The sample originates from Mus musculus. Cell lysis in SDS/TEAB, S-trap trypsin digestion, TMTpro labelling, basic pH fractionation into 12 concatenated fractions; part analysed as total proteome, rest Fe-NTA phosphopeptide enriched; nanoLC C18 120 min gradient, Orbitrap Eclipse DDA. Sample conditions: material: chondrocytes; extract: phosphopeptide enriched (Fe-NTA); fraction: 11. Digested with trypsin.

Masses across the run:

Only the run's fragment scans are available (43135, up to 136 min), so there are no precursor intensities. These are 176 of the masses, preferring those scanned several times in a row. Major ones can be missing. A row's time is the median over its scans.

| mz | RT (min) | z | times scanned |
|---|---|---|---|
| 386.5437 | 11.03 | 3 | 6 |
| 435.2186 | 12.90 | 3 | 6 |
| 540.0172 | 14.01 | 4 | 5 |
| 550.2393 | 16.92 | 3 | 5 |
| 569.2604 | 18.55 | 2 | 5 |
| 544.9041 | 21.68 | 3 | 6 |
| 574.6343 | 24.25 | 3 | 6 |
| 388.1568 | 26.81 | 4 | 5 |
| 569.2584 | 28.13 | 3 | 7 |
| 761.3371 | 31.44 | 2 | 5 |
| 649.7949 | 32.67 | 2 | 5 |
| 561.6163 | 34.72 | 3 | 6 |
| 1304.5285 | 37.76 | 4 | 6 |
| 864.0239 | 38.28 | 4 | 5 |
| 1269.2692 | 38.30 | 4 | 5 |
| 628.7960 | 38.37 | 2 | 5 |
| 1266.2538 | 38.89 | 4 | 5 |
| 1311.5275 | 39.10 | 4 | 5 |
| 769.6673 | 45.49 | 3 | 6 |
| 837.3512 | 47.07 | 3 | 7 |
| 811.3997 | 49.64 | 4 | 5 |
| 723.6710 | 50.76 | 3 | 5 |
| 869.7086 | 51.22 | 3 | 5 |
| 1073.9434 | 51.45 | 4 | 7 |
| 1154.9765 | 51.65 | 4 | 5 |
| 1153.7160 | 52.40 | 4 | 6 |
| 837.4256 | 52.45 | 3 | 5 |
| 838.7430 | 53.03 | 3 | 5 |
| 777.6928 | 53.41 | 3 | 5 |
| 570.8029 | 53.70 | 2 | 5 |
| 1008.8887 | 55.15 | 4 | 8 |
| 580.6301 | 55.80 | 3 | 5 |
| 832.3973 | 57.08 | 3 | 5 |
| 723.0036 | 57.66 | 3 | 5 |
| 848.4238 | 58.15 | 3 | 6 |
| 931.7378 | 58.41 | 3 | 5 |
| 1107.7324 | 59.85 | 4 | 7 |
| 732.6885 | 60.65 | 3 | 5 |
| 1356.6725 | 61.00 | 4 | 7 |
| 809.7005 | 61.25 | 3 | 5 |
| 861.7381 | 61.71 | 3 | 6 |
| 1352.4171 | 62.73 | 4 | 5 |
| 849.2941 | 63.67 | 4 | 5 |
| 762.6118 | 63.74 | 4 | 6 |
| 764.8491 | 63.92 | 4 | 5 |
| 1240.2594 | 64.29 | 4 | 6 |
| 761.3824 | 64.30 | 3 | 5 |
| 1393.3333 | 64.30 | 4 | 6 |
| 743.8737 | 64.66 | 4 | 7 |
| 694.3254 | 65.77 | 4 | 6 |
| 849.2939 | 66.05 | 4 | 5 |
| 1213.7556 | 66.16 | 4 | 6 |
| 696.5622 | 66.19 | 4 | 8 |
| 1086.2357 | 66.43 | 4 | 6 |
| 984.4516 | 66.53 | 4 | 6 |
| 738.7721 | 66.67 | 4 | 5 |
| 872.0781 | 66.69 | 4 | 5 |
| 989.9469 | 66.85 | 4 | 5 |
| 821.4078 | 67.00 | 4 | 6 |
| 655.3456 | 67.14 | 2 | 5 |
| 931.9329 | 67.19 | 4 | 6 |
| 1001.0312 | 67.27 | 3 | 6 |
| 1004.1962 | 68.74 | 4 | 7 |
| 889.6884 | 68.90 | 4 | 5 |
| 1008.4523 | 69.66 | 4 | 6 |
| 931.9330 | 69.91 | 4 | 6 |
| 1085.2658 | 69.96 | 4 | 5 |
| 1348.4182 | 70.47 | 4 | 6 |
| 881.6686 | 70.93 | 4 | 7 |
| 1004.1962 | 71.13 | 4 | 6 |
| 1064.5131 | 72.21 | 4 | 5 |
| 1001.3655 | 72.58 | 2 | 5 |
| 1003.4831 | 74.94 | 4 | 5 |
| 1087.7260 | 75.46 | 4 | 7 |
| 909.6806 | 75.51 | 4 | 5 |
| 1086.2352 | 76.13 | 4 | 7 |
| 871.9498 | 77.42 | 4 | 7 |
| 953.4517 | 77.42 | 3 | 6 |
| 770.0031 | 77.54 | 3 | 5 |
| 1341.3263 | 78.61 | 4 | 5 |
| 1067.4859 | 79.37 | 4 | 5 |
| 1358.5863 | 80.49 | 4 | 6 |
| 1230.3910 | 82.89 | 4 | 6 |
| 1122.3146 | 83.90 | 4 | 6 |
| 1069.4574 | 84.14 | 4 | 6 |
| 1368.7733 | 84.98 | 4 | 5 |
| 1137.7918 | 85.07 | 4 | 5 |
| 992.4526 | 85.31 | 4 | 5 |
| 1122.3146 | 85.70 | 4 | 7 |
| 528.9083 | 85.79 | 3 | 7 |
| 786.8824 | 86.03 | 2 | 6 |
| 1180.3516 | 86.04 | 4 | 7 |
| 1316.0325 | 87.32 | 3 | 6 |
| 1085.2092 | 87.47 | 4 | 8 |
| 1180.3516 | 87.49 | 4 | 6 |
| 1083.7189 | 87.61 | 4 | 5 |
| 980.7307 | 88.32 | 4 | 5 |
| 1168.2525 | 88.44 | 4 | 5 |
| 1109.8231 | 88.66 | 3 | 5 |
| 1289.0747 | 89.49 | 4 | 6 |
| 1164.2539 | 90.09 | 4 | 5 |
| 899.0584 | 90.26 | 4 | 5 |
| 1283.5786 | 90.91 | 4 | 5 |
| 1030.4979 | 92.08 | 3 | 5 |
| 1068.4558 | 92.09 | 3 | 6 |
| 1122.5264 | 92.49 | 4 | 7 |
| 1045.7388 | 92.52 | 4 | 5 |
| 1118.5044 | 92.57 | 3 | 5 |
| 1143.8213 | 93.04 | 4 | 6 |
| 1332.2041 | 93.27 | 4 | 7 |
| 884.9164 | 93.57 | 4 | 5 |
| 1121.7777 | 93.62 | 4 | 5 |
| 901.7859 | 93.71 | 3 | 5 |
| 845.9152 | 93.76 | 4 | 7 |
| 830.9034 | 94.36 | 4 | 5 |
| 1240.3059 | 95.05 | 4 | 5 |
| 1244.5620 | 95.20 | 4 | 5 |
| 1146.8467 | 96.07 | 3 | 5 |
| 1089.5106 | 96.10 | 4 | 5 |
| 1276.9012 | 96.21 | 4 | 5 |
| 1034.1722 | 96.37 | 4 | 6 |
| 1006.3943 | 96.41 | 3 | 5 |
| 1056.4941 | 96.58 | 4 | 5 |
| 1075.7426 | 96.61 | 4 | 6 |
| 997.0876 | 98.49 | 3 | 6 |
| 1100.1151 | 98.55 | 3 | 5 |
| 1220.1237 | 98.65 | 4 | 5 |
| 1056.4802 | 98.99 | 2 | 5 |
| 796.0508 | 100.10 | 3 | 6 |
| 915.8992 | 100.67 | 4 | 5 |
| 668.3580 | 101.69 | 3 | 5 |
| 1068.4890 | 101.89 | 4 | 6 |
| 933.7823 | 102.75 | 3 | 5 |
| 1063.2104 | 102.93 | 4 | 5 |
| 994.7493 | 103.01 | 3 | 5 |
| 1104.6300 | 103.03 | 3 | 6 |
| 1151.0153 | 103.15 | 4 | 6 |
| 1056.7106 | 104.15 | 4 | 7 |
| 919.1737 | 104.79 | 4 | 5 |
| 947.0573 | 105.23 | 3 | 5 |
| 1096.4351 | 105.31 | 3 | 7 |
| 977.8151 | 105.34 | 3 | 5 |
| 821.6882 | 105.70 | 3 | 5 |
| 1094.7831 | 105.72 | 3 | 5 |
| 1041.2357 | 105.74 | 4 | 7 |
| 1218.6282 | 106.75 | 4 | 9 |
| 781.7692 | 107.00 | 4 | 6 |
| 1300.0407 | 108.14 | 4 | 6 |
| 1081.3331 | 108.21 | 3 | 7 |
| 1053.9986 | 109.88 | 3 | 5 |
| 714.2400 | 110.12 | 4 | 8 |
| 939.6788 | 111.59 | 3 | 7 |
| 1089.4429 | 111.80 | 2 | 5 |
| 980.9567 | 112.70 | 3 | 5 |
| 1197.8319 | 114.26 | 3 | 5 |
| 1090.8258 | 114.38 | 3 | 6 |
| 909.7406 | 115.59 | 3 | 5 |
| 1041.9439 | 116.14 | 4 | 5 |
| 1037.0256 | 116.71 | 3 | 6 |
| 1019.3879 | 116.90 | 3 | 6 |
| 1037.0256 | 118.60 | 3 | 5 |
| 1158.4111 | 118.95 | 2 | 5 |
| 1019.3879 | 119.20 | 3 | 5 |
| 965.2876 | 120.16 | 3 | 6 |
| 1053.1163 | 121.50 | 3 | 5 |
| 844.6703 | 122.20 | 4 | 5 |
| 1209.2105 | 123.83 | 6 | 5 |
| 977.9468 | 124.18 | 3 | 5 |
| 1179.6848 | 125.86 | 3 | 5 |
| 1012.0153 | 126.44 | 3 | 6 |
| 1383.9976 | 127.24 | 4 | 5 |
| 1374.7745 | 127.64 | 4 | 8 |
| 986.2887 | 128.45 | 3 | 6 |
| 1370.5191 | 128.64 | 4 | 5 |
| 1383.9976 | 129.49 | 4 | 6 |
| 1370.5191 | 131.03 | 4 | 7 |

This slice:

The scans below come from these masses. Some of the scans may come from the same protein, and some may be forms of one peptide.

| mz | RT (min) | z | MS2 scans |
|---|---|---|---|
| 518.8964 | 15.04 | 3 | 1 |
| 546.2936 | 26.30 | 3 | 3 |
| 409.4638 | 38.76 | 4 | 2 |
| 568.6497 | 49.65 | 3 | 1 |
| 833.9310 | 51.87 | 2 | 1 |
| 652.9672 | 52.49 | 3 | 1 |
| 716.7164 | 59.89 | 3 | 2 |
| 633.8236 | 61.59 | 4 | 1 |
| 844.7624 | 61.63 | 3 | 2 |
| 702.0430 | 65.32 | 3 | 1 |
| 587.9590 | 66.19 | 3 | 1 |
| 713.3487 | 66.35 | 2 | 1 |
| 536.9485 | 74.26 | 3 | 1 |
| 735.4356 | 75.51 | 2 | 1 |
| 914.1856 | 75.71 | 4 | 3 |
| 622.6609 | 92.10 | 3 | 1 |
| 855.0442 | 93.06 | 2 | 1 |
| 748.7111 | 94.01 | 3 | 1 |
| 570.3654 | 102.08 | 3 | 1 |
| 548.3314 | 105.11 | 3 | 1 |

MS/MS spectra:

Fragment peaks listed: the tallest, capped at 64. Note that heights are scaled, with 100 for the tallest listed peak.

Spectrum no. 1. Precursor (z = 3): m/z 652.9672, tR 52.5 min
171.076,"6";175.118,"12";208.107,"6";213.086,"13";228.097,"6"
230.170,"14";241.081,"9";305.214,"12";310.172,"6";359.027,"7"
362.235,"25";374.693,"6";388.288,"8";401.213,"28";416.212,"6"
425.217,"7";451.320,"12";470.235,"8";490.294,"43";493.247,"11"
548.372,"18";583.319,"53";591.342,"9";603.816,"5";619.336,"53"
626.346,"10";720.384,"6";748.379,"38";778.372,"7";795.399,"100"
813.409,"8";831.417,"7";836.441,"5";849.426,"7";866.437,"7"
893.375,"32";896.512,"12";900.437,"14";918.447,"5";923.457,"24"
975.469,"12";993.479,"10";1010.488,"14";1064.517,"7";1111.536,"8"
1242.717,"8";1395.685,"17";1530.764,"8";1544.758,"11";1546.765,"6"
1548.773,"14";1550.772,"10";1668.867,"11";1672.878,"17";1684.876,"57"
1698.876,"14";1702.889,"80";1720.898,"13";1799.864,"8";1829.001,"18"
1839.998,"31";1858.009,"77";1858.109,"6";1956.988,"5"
Matched peaks:
175.12 → y1 +R
401.21 → y3 +PE
893.38 → y7
362.24 → b1 +(tmtpro)-G
490.29 → b2 +Q
619.34 → b3 +E
748.38 → b4 +E
849.43 → b5 +T
993.48 → b7 +SG
1064.52 → b8 +A
470.24 → y4-H3PO4
583.32 → y5-H3PO4
795.40 → y7-H3PO4
866.44 → y8-H3PO4
923.46 → y9-H3PO4
1010.49 → y10-H3PO4
1111.54 → y11-H3PO4
831.42 → b5-H2O
918.45 → b6-H2O
975.47 → b7-H2O
591.34 → a3
720.38 → a4
213.09 → int. PD
305.21 → cleaved tag
Top hit: (tmtpro)-GQEETSGAPDLS(ph)PER
Reliability: 99%
Source protein: Apolipoprotein B receptor (Apobr, Q8VBT6)

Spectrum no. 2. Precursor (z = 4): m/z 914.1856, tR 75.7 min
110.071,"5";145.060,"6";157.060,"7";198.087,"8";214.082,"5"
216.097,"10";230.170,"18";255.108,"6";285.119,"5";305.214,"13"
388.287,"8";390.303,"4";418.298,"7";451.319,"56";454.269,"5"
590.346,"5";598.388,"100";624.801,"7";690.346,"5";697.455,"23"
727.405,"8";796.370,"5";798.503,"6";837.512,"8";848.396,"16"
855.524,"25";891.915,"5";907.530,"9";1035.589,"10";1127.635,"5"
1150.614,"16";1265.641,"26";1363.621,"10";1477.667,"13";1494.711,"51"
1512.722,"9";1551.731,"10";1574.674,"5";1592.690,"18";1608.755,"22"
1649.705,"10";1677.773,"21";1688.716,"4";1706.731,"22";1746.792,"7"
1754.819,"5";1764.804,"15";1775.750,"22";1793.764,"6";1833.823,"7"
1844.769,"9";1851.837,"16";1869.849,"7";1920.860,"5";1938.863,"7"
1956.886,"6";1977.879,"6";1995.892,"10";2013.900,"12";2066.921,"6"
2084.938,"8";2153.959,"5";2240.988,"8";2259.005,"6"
Matched peaks:
451.32 → y1 +K(tmtpro)
598.39 → y2 +F
697.46 → y3 +V
798.50 → y4 +T
855.52 → y5 +G
1127.64 → y8 +GSQ
418.30 → b1 +(tmtpro)-L
624.80 → b7++
1363.62 → b8 +D
1477.67 → b9 +N
1592.69 → b10 +D
1649.71 → b11 +G
1706.73 → b12 +G
1793.76 → b13 +S
837.51 → y5-H2O
727.41 → y12-H2O++
907.53 → b5-H3PO4
454.27 → b5-H3PO4++
1035.59 → b6-H3PO4
1150.61 → b7-H3PO4
1265.64 → b8-H3PO4
690.35 → b9-H3PO4++
1494.71 → b10-H3PO4
1574.67 → b10-H2O
1551.73 → b11-H3PO4
1608.76 → b12-H3PO4
1688.72 → b12-H2O
1775.75 → b13-H2O
848.40 → b13-H3PO4++
891.92 → b14-H3PO4++
1869.85 → b15-H3PO4
1956.89 → b16-H3PO4
2013.90 → b17-H3PO4
2084.94 → b18-H3PO4
2259.01 → b20-H3PO4
390.30 → a1
145.06 → int. GS
198.09 → int. SQ-H2O
216.10 → int. SQ
305.21 → cleaved tag
Top hit: (tmtpro)-LTRYS(ph)QDDNDGGSSSSGASSVAGSQGTVFK(tmtpro)
Reliability: 70%
Close rivals: (tmtpro)-LT(ph)RYSQDDNDGGSSSSGASSVAGSQGTVFK(tmtpro) - 30%
The doubt is over which residue is modified.
Source protein: SUN domain-containing protein 2 (Sun2, Q8BJS4)

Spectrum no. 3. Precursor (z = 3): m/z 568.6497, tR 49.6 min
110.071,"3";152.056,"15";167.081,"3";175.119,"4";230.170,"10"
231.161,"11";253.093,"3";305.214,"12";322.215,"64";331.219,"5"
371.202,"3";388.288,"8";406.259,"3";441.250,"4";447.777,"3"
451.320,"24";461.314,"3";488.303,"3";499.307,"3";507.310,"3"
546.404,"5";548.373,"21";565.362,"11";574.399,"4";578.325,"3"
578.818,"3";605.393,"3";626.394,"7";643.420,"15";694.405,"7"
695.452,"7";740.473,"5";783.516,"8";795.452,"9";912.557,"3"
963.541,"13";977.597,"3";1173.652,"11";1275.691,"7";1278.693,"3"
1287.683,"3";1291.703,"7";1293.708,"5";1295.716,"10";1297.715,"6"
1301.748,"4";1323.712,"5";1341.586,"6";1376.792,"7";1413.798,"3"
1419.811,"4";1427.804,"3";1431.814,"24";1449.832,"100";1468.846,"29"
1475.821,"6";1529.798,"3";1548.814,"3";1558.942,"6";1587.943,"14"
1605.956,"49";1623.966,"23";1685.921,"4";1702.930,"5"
Matched peaks:
451.32 → y1 +K(tmtpro)
565.36 → y2 +N
694.41 → y3 +E
795.45 → y4 +T
963.54 → y6 +PA
461.31 → b1 +(tmtpro)-R
231.16 → b1++
574.40 → b2 +L
371.20 → b3++ +S(ph)
643.42 → b3-H3PO4
322.22 → b3-H3PO4++
740.47 → b4-H3PO4
406.26 → b5-H3PO4++
912.56 → b6-H3PO4
578.33 → b8-H3PO4++
546.40 → a2
305.21 → cleaved tag
Top hit: (tmtpro)-RLS(ph)PATENK(tmtpro)
Reliability: 99%
Source protein: Nuclear pore complex protein Nup93 (Nup93, Q8BJ71)

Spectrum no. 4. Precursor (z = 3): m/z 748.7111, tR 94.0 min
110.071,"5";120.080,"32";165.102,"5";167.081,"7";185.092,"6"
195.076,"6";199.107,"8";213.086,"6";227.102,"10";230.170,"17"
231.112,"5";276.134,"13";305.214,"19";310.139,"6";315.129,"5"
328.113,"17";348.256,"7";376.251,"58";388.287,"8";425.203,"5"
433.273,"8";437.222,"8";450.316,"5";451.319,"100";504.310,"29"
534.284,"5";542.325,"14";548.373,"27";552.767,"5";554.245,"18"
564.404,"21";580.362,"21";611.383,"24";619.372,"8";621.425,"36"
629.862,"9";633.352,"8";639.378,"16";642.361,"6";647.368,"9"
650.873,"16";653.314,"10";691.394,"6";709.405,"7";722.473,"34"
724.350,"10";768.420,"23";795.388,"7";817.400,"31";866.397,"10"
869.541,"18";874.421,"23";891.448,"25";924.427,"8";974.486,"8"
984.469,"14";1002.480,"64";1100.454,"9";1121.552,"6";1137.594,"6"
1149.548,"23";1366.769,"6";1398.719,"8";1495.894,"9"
Matched peaks:
451.32 → y1 +K(tmtpro)
564.40 → y2 +I
621.43 → y3 +G
722.47 → y4 +T
869.54 → y5 +F
376.25 → b1 +(tmtpro)-A
433.27 → b2 +G
504.31 → b3 +A
633.35 → b4 +E
1100.45 → b8
817.40 → b6-H3PO4
874.42 → b7-H3PO4
1002.48 → b8-H3PO4
1149.55 → b9-H3PO4
348.26 → a1
276.13 → int. QF
120.08 → imm F
305.21 → cleaved tag
Top hit: (tmtpro)-AGAES(ph)DGQFQFTGIK(tmtpro)
Reliability: 99%
Source protein: ATP synthase F(0) complex subunit k, mitochondrial (Atp5mk, Q78IK2)

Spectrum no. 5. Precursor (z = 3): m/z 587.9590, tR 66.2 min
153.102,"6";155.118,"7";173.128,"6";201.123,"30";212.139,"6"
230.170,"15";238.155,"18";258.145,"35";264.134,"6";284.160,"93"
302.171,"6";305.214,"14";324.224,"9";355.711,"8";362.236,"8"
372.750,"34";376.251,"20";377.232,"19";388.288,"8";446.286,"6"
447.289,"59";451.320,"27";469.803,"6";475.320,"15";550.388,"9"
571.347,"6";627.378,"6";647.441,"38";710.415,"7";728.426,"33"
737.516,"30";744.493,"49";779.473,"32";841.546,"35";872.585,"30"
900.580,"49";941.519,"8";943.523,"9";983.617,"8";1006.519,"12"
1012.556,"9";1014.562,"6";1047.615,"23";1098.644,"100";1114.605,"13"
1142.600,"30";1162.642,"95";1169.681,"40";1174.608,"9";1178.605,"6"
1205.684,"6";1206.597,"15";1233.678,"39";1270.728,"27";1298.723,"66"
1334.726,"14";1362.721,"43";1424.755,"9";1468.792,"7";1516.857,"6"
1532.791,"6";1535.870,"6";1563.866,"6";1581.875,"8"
Matched peaks:
737.52 → b1 +(tmtpro)-K(tmtpro)
900.58 → b2 +Y
1047.62 → b3 +M(ox)
1162.64 → b4 +D
1233.68 → b5 +A
1362.72 → b6 +E
201.12 → y2-H3PO4
302.17 → y3-H3PO4
983.62 → b3-CH4SO
1098.64 → b4-CH4SO
1169.68 → b5-CH4SO
1298.72 → b6-CH4SO
1532.79 → b8-H3PO4
872.59 → a2
1205.68 → a5
1334.73 → a6
305.21 → cleaved tag
Top hit: (tmtpro)-K(tmtpro)YM(ox)DAETS(ph)L
Reliability: 95%
Source protein: Anion exchange protein (Slc4a7, J9RV59)

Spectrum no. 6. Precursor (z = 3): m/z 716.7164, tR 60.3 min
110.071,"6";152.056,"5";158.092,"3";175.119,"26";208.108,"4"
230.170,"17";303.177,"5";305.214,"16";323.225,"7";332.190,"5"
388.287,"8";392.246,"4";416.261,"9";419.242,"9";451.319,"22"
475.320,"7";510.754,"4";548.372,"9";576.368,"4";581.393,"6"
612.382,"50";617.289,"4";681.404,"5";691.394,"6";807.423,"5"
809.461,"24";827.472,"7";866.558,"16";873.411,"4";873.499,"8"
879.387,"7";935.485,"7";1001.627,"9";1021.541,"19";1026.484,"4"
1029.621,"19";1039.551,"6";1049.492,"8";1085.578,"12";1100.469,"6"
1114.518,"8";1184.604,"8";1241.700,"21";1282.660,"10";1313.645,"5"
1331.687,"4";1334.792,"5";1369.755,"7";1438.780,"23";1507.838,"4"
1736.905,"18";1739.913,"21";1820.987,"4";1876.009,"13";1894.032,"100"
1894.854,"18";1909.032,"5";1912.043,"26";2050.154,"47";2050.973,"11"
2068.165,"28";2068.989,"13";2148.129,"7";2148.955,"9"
Matched peaks:
175.12 → y1 +R
303.18 → y2 +Q
416.26 → y3 +L
612.38 → y5 +PV
866.56 → b2 +(tmtpro)-K(tmtpro)E
1029.62 → b3 +Y
1241.70 → b5 +PD
1369.76 → b6 +Q
158.09 → y1-NH3
681.40 → y6-H3PO4
809.46 → y7-H3PO4
1021.54 → y9-H3PO4
1184.60 → y10-H3PO4
1313.65 → y11-H3PO4
1438.78 → b7-H3PO4
1001.63 → a3
2148.13 → p
305.21 → cleaved tag
Top hit: (tmtpro)-K(tmtpro)EYPDQS(ph)PVLQR
Reliability: 99%
Source protein: Receptor-interacting serine/threonine-protein kinase 1 (Ripk1, Q60855)

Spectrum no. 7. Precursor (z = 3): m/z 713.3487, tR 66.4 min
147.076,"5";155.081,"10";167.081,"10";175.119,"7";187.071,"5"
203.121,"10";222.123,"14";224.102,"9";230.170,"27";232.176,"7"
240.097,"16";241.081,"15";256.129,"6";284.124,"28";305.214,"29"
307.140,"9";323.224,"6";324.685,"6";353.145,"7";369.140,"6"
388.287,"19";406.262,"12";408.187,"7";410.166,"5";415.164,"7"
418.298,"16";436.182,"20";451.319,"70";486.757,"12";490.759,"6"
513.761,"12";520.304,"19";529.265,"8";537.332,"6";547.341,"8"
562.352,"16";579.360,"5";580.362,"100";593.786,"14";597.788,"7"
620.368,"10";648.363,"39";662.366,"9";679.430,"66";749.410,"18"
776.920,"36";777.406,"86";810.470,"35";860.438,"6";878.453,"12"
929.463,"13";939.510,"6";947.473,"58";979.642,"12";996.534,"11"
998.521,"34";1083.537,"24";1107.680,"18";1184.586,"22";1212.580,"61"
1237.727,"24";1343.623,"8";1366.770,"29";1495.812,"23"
Matched peaks:
451.32 → y1 +K(tmtpro)
580.36 → y2 +E
679.43 → y3 +V
810.47 → y4 +M
939.51 → y5 +E
996.53 → y6 +G
406.26 → b1 +(tmtpro)-T
520.30 → b2 +N
648.36 → b3 +Q
777.41 → b4 +E
878.45 → b5 +T
562.35 → y2-H2O
1343.62 → y9-H2O
860.44 → b5-H2O
947.47 → b6-H3PO4
620.37 → a3
749.41 → a4
155.08 → int. PG
187.07 → int. GE
284.12 → int. PGE
415.16 → int. PGEM
305.21 → cleaved tag
Top hit: (tmtpro)-TNQETS(ph)PGEMVEK(tmtpro)
Reliability: 98%
Source protein: DENN domain containing 4A (Dennd4a, E9Q8V6)

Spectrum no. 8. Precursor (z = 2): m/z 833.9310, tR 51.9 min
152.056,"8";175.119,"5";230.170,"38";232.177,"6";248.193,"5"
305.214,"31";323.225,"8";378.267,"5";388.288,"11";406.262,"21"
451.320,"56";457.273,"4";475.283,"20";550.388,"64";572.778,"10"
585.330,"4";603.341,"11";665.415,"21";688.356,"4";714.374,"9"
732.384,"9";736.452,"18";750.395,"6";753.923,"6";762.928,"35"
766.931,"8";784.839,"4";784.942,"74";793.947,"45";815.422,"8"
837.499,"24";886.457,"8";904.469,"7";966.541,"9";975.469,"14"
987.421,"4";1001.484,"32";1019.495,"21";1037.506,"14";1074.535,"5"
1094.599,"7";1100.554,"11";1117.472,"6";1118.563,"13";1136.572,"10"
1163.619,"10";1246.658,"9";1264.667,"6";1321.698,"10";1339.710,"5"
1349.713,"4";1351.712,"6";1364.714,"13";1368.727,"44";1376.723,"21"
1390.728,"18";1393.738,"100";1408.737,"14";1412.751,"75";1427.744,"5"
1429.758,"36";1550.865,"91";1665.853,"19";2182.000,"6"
Matched peaks:
451.32 → y1 +K(tmtpro)
550.39 → y2 +V
665.42 → y3 +D
736.45 → y4 +A
837.50 → y5 +T
966.54 → y6 +E
1094.60 → y7 +Q
406.26 → b1 +(tmtpro)-T
1117.47 → b7
1163.62 → y8-H3PO4
475.28 → b2-H3PO4
603.34 → b3-H3PO4
732.38 → b4-H3PO4
904.47 → b6-H3PO4
1019.50 → b7-H3PO4
1118.56 → b8-H3PO4
378.27 → a1
784.94 → p-H3PO4++
305.21 → cleaved tag
Top hit: (tmtpro)-TS(ph)QETADVK(tmtpro)
Reliability: 99%
Source protein: Nuclear pore complex protein Nup93 (Nup93, Q8BJ71)

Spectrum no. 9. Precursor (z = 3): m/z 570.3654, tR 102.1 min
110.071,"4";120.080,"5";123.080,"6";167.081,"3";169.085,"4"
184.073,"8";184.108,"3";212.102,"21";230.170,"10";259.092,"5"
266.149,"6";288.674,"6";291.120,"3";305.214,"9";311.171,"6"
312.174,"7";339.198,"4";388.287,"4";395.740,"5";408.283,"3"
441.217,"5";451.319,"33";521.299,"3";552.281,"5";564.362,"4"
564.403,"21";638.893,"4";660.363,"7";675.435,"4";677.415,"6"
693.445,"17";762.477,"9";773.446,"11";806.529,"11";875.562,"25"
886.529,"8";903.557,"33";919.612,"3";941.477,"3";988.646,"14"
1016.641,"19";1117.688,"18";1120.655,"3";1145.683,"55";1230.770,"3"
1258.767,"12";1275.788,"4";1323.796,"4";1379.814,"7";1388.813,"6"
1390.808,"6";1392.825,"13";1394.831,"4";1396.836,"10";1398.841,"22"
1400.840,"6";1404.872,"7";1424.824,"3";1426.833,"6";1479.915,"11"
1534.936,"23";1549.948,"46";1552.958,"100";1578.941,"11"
Matched peaks:
451.32 → y1 +K(tmtpro)
564.40 → y2 +L
693.45 → y3 +E
806.53 → y4 +L
919.61 → y5 +L
395.74 → b4++
903.56 → b5 +L
1016.64 → b6 +L
1145.68 → b7 +E
1258.77 → b8 +L
675.44 → y3-H2O
773.45 → b4-NH3
886.53 → b5-NH3
875.56 → a5
988.65 → a6
1117.69 → a7
1230.77 → a8
564.36 → p-H2O+++
305.21 → cleaved tag
Top hit: (tmtpro)-SRLELLELK(tmtpro)
Reliability: 95%
Source protein: SH3 domain-containing protein 21 (Sh3d21, Q7TSG5)

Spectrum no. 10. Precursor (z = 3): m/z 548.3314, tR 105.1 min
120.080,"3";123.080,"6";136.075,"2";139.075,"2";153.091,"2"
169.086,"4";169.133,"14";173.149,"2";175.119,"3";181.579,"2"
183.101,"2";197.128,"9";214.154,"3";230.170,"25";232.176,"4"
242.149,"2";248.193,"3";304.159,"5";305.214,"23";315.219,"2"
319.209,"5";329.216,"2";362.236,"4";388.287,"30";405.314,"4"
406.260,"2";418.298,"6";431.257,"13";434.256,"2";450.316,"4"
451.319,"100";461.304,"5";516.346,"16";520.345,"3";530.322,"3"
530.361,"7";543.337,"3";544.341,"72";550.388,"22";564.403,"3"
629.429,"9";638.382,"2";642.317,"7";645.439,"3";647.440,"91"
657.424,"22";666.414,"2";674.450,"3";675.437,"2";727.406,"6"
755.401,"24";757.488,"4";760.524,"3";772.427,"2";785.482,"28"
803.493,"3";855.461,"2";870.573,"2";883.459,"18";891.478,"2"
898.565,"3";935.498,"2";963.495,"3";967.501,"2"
Matched peaks:
451.32 → y1 +K(tmtpro)
550.39 → y2 +V
647.44 → y3 +P
760.52 → y4 +I
362.24 → b1 +(tmtpro)-G
642.32 → b3 +S(ph)L
755.40 → b4 +L
883.46 → b5 +Q
629.43 → y3-H2O
431.26 → b2-H3PO4
544.34 → b3-H3PO4
657.42 → b4-H3PO4
785.48 → b5-H3PO4
898.57 → b6-H3PO4
727.41 → a4
855.46 → a5
169.13 → int. PV-CO
197.13 → int. PV
214.15 → int. LQ-CO
242.15 → int. LQ
305.21 → cleaved tag
Top hit: (tmtpro)-GS(ph)LLQIPVK(tmtpro)
Reliability: 99%
Source protein: Anion exchange protein (Slc4a7, J9RV59)

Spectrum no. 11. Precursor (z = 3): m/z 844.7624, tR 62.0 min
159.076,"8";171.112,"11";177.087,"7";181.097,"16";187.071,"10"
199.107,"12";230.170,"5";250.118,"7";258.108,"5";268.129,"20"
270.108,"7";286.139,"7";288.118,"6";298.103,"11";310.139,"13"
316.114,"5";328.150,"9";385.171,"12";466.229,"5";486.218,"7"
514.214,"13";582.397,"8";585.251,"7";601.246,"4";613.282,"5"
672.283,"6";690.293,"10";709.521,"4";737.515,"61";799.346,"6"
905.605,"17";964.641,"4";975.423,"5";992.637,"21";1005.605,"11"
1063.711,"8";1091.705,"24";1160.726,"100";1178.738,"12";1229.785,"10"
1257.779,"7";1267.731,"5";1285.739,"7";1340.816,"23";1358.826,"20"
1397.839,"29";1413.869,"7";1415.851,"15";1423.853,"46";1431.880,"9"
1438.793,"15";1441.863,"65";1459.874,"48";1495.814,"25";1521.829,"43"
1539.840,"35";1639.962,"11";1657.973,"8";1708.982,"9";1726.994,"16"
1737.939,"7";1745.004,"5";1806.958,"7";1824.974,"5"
Matched peaks:
177.09 → y2 +AS
690.29 → y7
975.42 → y10 +PTS
737.52 → b1 +(tmtpro)-K(tmtpro)
905.61 → b3 +PA
992.64 → b4 +S
1091.71 → b5 +V
159.08 → y2-H2O
288.12 → y3-H2O
672.28 → y7-H2O
1160.73 → b6-H3PO4
1257.78 → b7-H3PO4
1358.83 → b8-H3PO4
1438.79 → b8-H2O
1459.87 → b9-H3PO4
1539.84 → b9-H2O
1657.97 → b11-H3PO4
1737.94 → b11-H2O
1745.00 → b12-H3PO4
1824.97 → b12-H2O
709.52 → a1
964.64 → a4
1063.71 → a5
171.11 → int. PT-CO
181.10 → int. PT-H2O
187.07 → int. EG
199.11 → int. PT
258.11 → int. GEA
268.13 → int. PTS-H2O
286.14 → int. PTS
298.10 → int. EGE-H2O
310.14 → int. PTE-H2O
316.11 → int. EGE
328.15 → int. PTE
385.17 → int. PTEG
514.21 → int. PTEGE
585.25 → int. PTEGEA
613.28 → int. PTSPTE
Top hit: (tmtpro)-K(tmtpro)PASVS(ph)PTTPTSPTEGEAS
Reliability: 70%
Close rivals: (tmtpro)-K(tmtpro)PASVSPT(ph)TPTSPTEGEAS - 15%; (tmtpro)-K(tmtpro)PASVSPTT(ph)PTSPTEGEAS - 15%
The doubt is over which residue is modified.
Source protein: Cytoplasmic dynein 1 light intermediate chain 1 (Dync1li1, Q8R1Q8)

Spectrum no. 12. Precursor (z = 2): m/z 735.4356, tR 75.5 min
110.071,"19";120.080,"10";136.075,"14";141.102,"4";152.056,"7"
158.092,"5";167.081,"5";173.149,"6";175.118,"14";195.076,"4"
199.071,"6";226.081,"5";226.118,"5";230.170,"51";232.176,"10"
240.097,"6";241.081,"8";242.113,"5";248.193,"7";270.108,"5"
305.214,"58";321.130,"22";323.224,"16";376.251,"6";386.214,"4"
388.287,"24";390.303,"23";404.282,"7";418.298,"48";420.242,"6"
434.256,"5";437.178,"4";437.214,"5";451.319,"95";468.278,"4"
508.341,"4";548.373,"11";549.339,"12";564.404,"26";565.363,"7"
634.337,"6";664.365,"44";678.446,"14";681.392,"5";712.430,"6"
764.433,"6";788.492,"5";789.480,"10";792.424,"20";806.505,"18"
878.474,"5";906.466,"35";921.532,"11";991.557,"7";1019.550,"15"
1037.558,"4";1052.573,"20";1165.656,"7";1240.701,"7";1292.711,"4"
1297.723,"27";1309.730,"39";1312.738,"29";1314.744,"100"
Matched peaks:
451.32 → y1 +K(tmtpro)
564.40 → y2 +L
678.45 → y3 +N
806.51 → y4 +Q
921.53 → y5 +D
1052.57 → y6 +M
418.30 → b1 +(tmtpro)-L
549.34 → b2 +M
664.37 → b3 +D
792.42 → b4 +Q
906.47 → b5 +N
1019.55 → b6 +L
788.49 → y4-H2O
789.48 → y4-NH3
390.30 → a1
764.43 → a4
878.47 → a5
991.56 → a6
305.21 → cleaved tag
Top hit: (tmtpro)-LMDQNLK(tmtpro)
Reliability: 99%
Source protein: Isoform 2 of Tropomyosin alpha-3 chain (Tpm3, P21107-2) (or a close relative)

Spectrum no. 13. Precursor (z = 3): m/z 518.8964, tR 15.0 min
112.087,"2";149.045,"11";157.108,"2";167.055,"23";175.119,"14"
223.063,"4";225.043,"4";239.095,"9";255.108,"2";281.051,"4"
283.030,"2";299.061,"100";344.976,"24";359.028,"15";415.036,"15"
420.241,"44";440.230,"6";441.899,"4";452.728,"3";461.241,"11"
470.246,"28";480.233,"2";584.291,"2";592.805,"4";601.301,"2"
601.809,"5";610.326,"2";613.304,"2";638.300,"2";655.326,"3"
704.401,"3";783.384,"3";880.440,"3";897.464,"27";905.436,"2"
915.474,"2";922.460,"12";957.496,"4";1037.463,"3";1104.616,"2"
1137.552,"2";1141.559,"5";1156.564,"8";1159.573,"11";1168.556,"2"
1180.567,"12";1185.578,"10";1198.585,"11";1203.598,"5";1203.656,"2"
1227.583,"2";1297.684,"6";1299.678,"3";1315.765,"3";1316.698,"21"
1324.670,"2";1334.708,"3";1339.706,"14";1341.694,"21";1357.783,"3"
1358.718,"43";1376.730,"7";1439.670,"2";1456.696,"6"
Matched peaks:
175.12 → y1 +R
420.24 → b1 +(tmtpro)-D
704.40 → b3 +QR
157.11 → y1-H2O
1037.46 → y8-H3PO4
584.29 → b7-H3PO4++
112.09 → imm R-NH3
Top hit: (tmtpro)-DQRS(ph)AS(ph)RDR
Reliability: 55%
Source protein: Splicing factor U2AF 65 kDa subunit (U2af2, P26369), if the peptide is right

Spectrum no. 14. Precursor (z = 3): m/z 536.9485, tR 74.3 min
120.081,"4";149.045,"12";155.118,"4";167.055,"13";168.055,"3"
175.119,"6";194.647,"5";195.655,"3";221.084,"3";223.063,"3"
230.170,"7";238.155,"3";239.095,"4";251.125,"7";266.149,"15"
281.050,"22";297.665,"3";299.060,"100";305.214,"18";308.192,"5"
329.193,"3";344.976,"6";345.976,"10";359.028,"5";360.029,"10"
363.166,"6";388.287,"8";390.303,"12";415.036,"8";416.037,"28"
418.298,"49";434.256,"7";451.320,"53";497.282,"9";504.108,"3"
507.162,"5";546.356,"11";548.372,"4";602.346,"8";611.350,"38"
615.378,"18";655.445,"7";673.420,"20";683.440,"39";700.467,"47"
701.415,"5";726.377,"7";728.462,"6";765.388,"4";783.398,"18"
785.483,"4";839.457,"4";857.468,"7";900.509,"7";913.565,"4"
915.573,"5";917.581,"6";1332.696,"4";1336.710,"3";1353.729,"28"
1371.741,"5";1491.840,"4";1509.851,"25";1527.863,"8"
Matched peaks:
451.32 → y1 +K(tmtpro)
611.35 → y2 +C(cam)
726.38 → y3 +D
783.40 → y4 +G
418.30 → b1 +(tmtpro)-I
546.36 → b2 +Q
297.67 → y2-NH3++
765.39 → y4-H2O
615.38 → b3-H3PO4
728.46 → b4-H3PO4
785.48 → b5-H3PO4
900.51 → b6-H3PO4
390.30 → a1
305.21 → cleaved tag
Top hit: (tmtpro)-IQS(ph)LGDC(cam)K(tmtpro)
Reliability: 99%
Source protein: Alanine--tRNA ligase, cytoplasmic (Aars1, Q8BGQ7)

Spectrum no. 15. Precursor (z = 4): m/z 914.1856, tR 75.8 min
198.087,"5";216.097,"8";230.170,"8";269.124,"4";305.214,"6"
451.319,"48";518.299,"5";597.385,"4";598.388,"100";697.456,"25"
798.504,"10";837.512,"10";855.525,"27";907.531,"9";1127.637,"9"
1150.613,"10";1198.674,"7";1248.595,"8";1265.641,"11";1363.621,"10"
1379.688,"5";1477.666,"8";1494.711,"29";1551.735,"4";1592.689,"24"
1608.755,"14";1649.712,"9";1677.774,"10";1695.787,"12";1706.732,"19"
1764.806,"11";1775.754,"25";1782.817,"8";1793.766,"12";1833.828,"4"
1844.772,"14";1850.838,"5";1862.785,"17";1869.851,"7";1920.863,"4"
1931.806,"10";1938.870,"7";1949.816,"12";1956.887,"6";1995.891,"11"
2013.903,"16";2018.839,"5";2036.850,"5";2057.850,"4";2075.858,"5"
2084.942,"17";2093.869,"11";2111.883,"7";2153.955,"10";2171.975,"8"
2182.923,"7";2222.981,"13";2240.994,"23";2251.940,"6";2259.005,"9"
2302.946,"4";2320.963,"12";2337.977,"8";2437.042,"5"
Matched peaks:
451.32 → y1 +K(tmtpro)
598.39 → y2 +F
697.46 → y3 +V
798.50 → y4 +T
855.53 → y5 +G
1127.64 → y8 +GSQ
1198.67 → y9 +A
1248.60 → b7
1363.62 → b8 +D
1477.67 → b9 +N
1592.69 → b10 +D
1649.71 → b11 +G
1706.73 → b12 +G
1793.77 → b13 +S
2111.88 → b17
2182.92 → b18 +A
837.51 → y5-H2O
907.53 → b5-H3PO4
518.30 → b6-H3PO4++
1150.61 → b7-H3PO4
1265.64 → b8-H3PO4
1379.69 → b9-H3PO4
1494.71 → b10-H3PO4
1551.74 → b11-H3PO4
1608.76 → b12-H3PO4
1695.79 → b13-H3PO4
1775.75 → b13-H2O
1782.82 → b14-H3PO4
1862.79 → b14-H2O
1869.85 → b15-H3PO4
1949.82 → b15-H2O
1956.89 → b16-H3PO4
2036.85 → b16-H2O
2013.90 → b17-H3PO4
2093.87 → b17-H2O
2084.94 → b18-H3PO4
2171.98 → b19-H3PO4
2251.94 → b19-H2O
2259.01 → b20-H3PO4
198.09 → int. SQ-H2O
216.10 → int. SQ
305.21 → cleaved tag
Top hit: (tmtpro)-LTRYS(ph)QDDNDGGSSSSGASSVAGSQGTVFK(tmtpro)
Reliability: 65%
Close rivals: (tmtpro)-LT(ph)RYSQDDNDGGSSSSGASSVAGSQGTVFK(tmtpro) - 30%
The doubt is over which residue is modified.
Source protein: SUN domain-containing protein 2 (Sun2, Q8BJS4)

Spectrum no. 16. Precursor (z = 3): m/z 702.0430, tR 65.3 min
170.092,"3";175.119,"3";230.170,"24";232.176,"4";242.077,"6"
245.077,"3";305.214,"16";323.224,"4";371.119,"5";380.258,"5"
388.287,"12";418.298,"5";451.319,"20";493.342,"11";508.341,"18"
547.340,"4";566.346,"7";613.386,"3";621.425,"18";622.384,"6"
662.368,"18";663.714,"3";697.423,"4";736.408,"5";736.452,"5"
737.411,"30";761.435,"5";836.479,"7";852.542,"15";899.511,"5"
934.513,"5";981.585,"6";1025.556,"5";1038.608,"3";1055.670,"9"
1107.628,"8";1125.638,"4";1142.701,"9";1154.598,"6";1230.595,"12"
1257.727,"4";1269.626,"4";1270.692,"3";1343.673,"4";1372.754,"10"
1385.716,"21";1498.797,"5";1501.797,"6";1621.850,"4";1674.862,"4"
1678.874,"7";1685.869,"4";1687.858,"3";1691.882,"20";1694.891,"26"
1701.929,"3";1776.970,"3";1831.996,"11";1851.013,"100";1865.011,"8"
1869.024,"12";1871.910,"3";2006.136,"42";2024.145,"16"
Matched peaks:
451.32 → y1 +K(tmtpro)
508.34 → y2 +G
621.43 → y3 +L
736.45 → y4 +D
899.51 → y5 +Y
852.54 → b2 +(tmtpro)-K(tmtpro)D
981.59 → b3 +E
1038.61 → b4 +G
1025.56 → y7-H3PO4
1154.60 → y8-H3PO4
1269.63 → y9-H3PO4
1107.63 → b5-H3PO4
1270.69 → b6-H3PO4
1385.72 → b7-H3PO4
1498.80 → b8-H3PO4
305.21 → cleaved tag
Top hit: (tmtpro)-K(tmtpro)DEGS(ph)YDLGK(tmtpro)
Reliability: 99%
Source protein: Syndecan-4 (Sdc4, O35988)

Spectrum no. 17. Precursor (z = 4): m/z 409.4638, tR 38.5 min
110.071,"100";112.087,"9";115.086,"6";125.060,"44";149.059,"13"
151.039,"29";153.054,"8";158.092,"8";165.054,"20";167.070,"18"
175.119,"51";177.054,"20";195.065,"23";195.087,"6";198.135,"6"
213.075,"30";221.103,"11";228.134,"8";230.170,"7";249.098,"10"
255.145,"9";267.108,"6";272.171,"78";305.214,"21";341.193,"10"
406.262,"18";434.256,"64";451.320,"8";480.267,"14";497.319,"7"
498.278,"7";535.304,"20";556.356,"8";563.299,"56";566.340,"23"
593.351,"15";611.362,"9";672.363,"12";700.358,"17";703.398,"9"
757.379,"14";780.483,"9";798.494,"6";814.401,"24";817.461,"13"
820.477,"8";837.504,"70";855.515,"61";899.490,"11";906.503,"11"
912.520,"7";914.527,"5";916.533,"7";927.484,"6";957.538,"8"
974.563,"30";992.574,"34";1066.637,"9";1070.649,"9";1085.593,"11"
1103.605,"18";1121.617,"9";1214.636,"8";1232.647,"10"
Matched peaks:
175.12 → y1 +R
272.17 → y2 +P
434.26 → b1 +(tmtpro)-E
563.30 → b2 +E
700.36 → b3 +H
757.38 → b4 +G
814.40 → b5 +G
927.48 → b6 +L
158.09 → y1-NH3
255.15 → y2-NH3
341.19 → y3-H3PO4
780.48 → y7-H3PO4
837.50 → y8-H3PO4
974.56 → y9-H3PO4
1103.61 → y10-H3PO4
406.26 → a1
535.30 → a2
672.36 → a3
899.49 → a6
195.09 → int. HG
228.13 → int. GGL
249.10 → int. EH-H2O
267.11 → int. EH
110.07 → imm H
112.09 → imm R-NH3
305.21 → cleaved tag
Top hit: (tmtpro)-EEHGGLIRS(ph)PR
Reliability: 99%
Source protein: Splicing factor U2AF 65 kDa subunit (U2af2, P26369)

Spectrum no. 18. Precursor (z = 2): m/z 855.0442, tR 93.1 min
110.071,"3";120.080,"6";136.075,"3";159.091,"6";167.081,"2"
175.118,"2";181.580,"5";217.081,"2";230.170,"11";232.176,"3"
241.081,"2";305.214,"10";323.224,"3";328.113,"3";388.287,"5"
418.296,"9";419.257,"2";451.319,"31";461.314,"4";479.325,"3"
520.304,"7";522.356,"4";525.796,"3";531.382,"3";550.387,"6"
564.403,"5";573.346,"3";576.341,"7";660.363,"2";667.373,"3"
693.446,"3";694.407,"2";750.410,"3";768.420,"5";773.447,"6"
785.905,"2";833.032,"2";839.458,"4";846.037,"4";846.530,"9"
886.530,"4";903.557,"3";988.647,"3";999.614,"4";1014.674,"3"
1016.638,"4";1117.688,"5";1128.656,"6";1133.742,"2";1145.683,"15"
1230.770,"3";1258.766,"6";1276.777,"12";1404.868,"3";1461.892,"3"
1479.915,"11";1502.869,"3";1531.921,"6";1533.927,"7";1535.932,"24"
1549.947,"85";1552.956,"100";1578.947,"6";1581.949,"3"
Same neutral mass as scan 9, at another charge, but 9 min earlier. The peaks in common include scan 9's b5, b6, b7, b8, y1, y2 and y3.
Matched peaks:
451.32 → y1 +K(tmtpro)
564.40 → y2 +L
693.45 → y3 +E
903.56 → b5
1016.64 → b6 +L
1145.68 → b7 +E
573.35 → b7++
1258.77 → b8 +L
773.45 → b4-NH3
886.53 → b5-NH3
999.61 → b6-NH3
1128.66 → b7-NH3
988.65 → a6
1117.69 → a7
1230.77 → a8
846.04 → p-H2O++
846.53 → p-NH3++
305.21 → cleaved tag
Top hit: (tmtpro)-SRLELLELK(tmtpro)
Reliability: 95%
Source protein: SH3 domain-containing protein 21 (Sh3d21, Q7TSG5)

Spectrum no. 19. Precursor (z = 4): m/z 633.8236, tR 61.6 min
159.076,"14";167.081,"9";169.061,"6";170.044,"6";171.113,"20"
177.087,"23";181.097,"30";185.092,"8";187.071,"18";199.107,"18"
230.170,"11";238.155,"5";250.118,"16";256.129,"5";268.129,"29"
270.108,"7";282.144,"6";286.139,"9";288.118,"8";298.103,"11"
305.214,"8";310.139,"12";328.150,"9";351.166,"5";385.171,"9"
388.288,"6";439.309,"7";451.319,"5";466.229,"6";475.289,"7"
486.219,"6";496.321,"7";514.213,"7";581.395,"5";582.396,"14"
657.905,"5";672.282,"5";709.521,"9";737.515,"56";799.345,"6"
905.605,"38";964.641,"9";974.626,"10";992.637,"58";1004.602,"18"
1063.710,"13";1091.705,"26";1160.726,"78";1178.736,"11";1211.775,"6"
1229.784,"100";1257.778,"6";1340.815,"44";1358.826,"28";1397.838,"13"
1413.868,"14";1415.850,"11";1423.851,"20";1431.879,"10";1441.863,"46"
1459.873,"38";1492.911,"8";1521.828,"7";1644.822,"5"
Matched peaks:
177.09 → y2 +AS
737.52 → b1 +(tmtpro)-K(tmtpro)
905.61 → b3 +PA
992.64 → b4 +S
1091.71 → b5 +V
1178.74 → b6 +S
159.08 → y2-H2O
288.12 → y3-H2O
672.28 → y7-H2O
974.63 → b4-H2O
1160.73 → b6-H2O
1257.78 → b7-H2O
1358.83 → b8-H2O
1459.87 → b9-H3PO4
709.52 → a1
964.64 → a4
1063.71 → a5
256.13 → int. PAS
268.13 → int. SPT-H2O
286.14 → int. SPT
310.14 → int. PTE-H2O
328.15 → int. PTE
385.17 → int. PTEG
514.21 → int. PTEGE
305.21 → cleaved tag
Top hit: (tmtpro)-K(tmtpro)PASVSPTT(ph)PTSPTEGEAS
Reliability: 30%
Close rivals: (tmtpro)-K(tmtpro)PASVS(ph)PTTPTSPTEGEAS - 20%; (tmtpro)-K(tmtpro)PASVSPTTPTS(ph)PTEGEAS - 15%; (tmtpro)-K(tmtpro)PASVSPT(ph)TPTSPTEGEAS - 15%
The doubt is over which residue is modified.
Source protein: Cytoplasmic dynein 1 light intermediate chain 1 (Dync1li1, Q8R1Q8)

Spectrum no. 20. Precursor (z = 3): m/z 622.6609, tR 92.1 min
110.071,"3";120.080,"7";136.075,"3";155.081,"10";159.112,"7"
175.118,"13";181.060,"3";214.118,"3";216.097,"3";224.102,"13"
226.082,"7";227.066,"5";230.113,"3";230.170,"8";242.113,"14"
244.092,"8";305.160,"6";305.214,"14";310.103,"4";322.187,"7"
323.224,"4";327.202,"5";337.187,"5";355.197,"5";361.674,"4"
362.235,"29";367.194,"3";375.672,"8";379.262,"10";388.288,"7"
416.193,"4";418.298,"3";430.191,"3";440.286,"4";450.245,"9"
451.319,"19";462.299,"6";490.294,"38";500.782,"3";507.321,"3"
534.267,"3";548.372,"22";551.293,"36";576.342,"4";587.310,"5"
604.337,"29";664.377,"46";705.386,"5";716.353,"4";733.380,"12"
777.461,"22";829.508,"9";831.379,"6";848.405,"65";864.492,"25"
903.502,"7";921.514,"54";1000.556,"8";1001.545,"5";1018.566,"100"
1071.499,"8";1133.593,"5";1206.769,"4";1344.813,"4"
Matched peaks:
175.12 → y1 +R
322.19 → y2 +F
450.25 → y3 +Q
551.29 → y4 +T
664.38 → y5 +L
777.46 → y6 +L
864.49 → y7 +S
921.51 → y8 +G
1018.57 → y9 +P
1133.59 → y10 +D
362.24 → b1 +(tmtpro)-G
490.29 → b2 +Q
604.34 → b3 +N
733.38 → b4 +E
848.41 → b5 +D
305.16 → y2-NH3
534.27 → y4-NH3
903.50 → y8-H2O
1000.56 → y9-H2O
1001.55 → y9-NH3
500.78 → y9-H2O++
587.31 → b3-NH3
716.35 → b4-NH3
831.38 → b5-NH3
1071.50 → b8-H2O
462.30 → a2
576.34 → a3
705.39 → a4
155.08 → int. PG
216.10 → int. NE-CO
224.10 → int. PGS-H2O
226.08 → int. NE-H2O
230.11 → int. TQ
242.11 → int. PGS
244.09 → int. NE
355.20 → int. PGSL
120.08 → imm F
305.21 → cleaved tag
Top hit: (tmtpro)-GQNEDPGSLLTQFR
Reliability: 99%
Source protein: Amino acid transporter heavy chain SLC3A2 (Slc3a2, P10852)

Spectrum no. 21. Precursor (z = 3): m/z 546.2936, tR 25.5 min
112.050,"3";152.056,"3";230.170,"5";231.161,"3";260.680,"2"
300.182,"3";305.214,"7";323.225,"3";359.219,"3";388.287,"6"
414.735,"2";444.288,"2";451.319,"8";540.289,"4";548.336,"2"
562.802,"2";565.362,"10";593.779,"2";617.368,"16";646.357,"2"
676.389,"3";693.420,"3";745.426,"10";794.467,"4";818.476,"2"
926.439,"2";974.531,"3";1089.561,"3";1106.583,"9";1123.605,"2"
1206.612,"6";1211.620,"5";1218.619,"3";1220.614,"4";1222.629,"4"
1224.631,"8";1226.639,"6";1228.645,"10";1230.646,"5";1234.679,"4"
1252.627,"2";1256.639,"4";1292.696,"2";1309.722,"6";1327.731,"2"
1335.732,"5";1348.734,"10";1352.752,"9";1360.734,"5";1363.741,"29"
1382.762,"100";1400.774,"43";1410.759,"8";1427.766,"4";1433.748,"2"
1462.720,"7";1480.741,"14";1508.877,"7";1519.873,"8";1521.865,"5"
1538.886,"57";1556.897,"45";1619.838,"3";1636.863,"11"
Matched peaks:
451.32 → y1 +K(tmtpro)
565.36 → y2 +N
693.42 → y3 +Q
794.47 → y4 +T
231.16 → b1++ +(tmtpro)-R
593.78 → b7++
548.34 → y2-NH3
676.39 → y3-NH3
617.37 → b3-H3PO4
745.43 → b4-H3PO4
926.44 → b5-H2O
974.53 → b6-H3PO4
540.29 → p-H2O+++
1636.86 → p
305.21 → cleaved tag
Top hit: (tmtpro)-RS(ph)SQTQNK(tmtpro)
Reliability: 65%
Close rivals: (tmtpro)-RSS(ph)QTQNK(tmtpro) - 25%
The doubt is over which residue is modified.
Source protein: Protein SET (Set, Q9EQU5)

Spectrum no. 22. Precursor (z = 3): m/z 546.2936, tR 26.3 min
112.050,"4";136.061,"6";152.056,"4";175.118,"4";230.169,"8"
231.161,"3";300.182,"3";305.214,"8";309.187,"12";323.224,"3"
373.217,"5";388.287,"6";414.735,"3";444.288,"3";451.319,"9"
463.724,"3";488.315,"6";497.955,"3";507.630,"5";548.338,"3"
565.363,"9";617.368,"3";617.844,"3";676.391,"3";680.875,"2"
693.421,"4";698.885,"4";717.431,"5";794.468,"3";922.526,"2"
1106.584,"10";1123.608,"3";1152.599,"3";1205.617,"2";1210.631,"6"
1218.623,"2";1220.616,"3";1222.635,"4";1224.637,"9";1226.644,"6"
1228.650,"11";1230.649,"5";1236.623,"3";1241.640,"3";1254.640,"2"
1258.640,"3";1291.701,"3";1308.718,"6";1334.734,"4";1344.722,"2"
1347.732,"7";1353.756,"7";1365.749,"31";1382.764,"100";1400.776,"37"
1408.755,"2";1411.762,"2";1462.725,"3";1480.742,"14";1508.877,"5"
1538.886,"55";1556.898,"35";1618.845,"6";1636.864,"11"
Matched peaks:
451.32 → y1 +K(tmtpro)
565.36 → y2 +N
693.42 → y3 +Q
794.47 → y4 +T
922.53 → y5 +Q
231.16 → b1++ +(tmtpro)-R
548.34 → y2-NH3
676.39 → y3-NH3
617.37 → b3-H3PO4
309.19 → b3-H3PO4++
373.22 → b4-H3PO4++
463.72 → b5-H2O++
1636.86 → p
305.21 → cleaved tag
Top hit: (tmtpro)-RS(ph)SQTQNK(tmtpro)
Reliability: 45%
Close rivals: (tmtpro)-RSS(ph)QTQNK(tmtpro) - 40%
The doubt is over which residue is modified.
Source protein: Protein SET (Set, Q9EQU5)

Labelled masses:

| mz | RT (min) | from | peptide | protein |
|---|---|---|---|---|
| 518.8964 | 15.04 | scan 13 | (tmtpro)-DQRS(ph)AS(ph)RDR (uncertain) | U2af2, if the peptide is right |
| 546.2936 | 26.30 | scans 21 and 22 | (tmtpro)-RS(ph)SQTQNK(tmtpro) (site uncertain) | Set |
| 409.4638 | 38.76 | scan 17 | (tmtpro)-EEHGGLIRS(ph)PR | U2af2 |
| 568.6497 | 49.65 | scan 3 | (tmtpro)-RLS(ph)PATENK(tmtpro) | Nup93 |
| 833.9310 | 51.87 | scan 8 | (tmtpro)-TS(ph)QETADVK(tmtpro) | Nup93 |
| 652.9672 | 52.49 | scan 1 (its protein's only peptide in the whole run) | (tmtpro)-GQEETSGAPDLS(ph)PER | Apobr (rests on one peptide) |
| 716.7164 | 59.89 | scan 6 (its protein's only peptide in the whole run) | (tmtpro)-K(tmtpro)EYPDQS(ph)PVLQR | Ripk1 (rests on one peptide) |
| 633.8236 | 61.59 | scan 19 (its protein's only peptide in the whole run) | (tmtpro)-K(tmtpro)PASVSPTT(ph)PTSPTEGEAS (site uncertain) | Dync1li1 (rests on one peptide) |
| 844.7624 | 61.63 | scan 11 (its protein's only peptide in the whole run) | (tmtpro)-K(tmtpro)PASVS(ph)PTTPTSPTEGEAS (site uncertain) | Dync1li1 (rests on one peptide) |
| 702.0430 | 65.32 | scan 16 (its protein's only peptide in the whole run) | (tmtpro)-K(tmtpro)DEGS(ph)YDLGK(tmtpro) | Sdc4 (rests on one peptide) |
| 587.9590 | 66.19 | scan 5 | (tmtpro)-K(tmtpro)YM(ox)DAETS(ph)L | Slc4a7 |
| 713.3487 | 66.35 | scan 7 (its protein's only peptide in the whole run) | (tmtpro)-TNQETS(ph)PGEMVEK(tmtpro) | Dennd4a (rests on one peptide) |
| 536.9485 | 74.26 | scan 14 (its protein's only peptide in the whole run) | (tmtpro)-IQS(ph)LGDC(cam)K(tmtpro) | Aars1 (rests on one peptide) |
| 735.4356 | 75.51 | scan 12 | (tmtpro)-LMDQNLK(tmtpro) | Tpm3 (or a close relative) |
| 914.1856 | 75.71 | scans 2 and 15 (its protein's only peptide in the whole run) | (tmtpro)-LTRYS(ph)QDDNDGGSSSSGASSVAGSQGTVFK(tmtpro) (site uncertain) | Sun2 (rests on one peptide) |
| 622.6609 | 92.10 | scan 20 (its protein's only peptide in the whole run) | (tmtpro)-GQNEDPGSLLTQFR | Slc3a2 (rests on one peptide) |
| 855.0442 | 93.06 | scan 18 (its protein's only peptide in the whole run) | (tmtpro)-SRLELLELK(tmtpro) | Sh3d21 (rests on one peptide) |
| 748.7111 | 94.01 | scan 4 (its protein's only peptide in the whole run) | (tmtpro)-AGAES(ph)DGQFQFTGIK(tmtpro) | Atp5mk (rests on one peptide) |
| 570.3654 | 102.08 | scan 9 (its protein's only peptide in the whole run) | (tmtpro)-SRLELLELK(tmtpro) | Sh3d21 (rests on one peptide) |
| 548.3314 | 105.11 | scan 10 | (tmtpro)-GS(ph)LLQIPVK(tmtpro) | Slc4a7 |

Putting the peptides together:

- Scans 3 and 8: 2 peptides of Nuclear pore complex protein Nup93 (Nup93, Q8BJ71). These scans cover residues 51-59 and 362-370 of its 819 residues.
- Scans 5 and 10: 2 peptides of Anion exchange protein (Slc4a7, J9RV59). These scans cover residues 1179-1187 and 1246-1254 of its 1254 residues.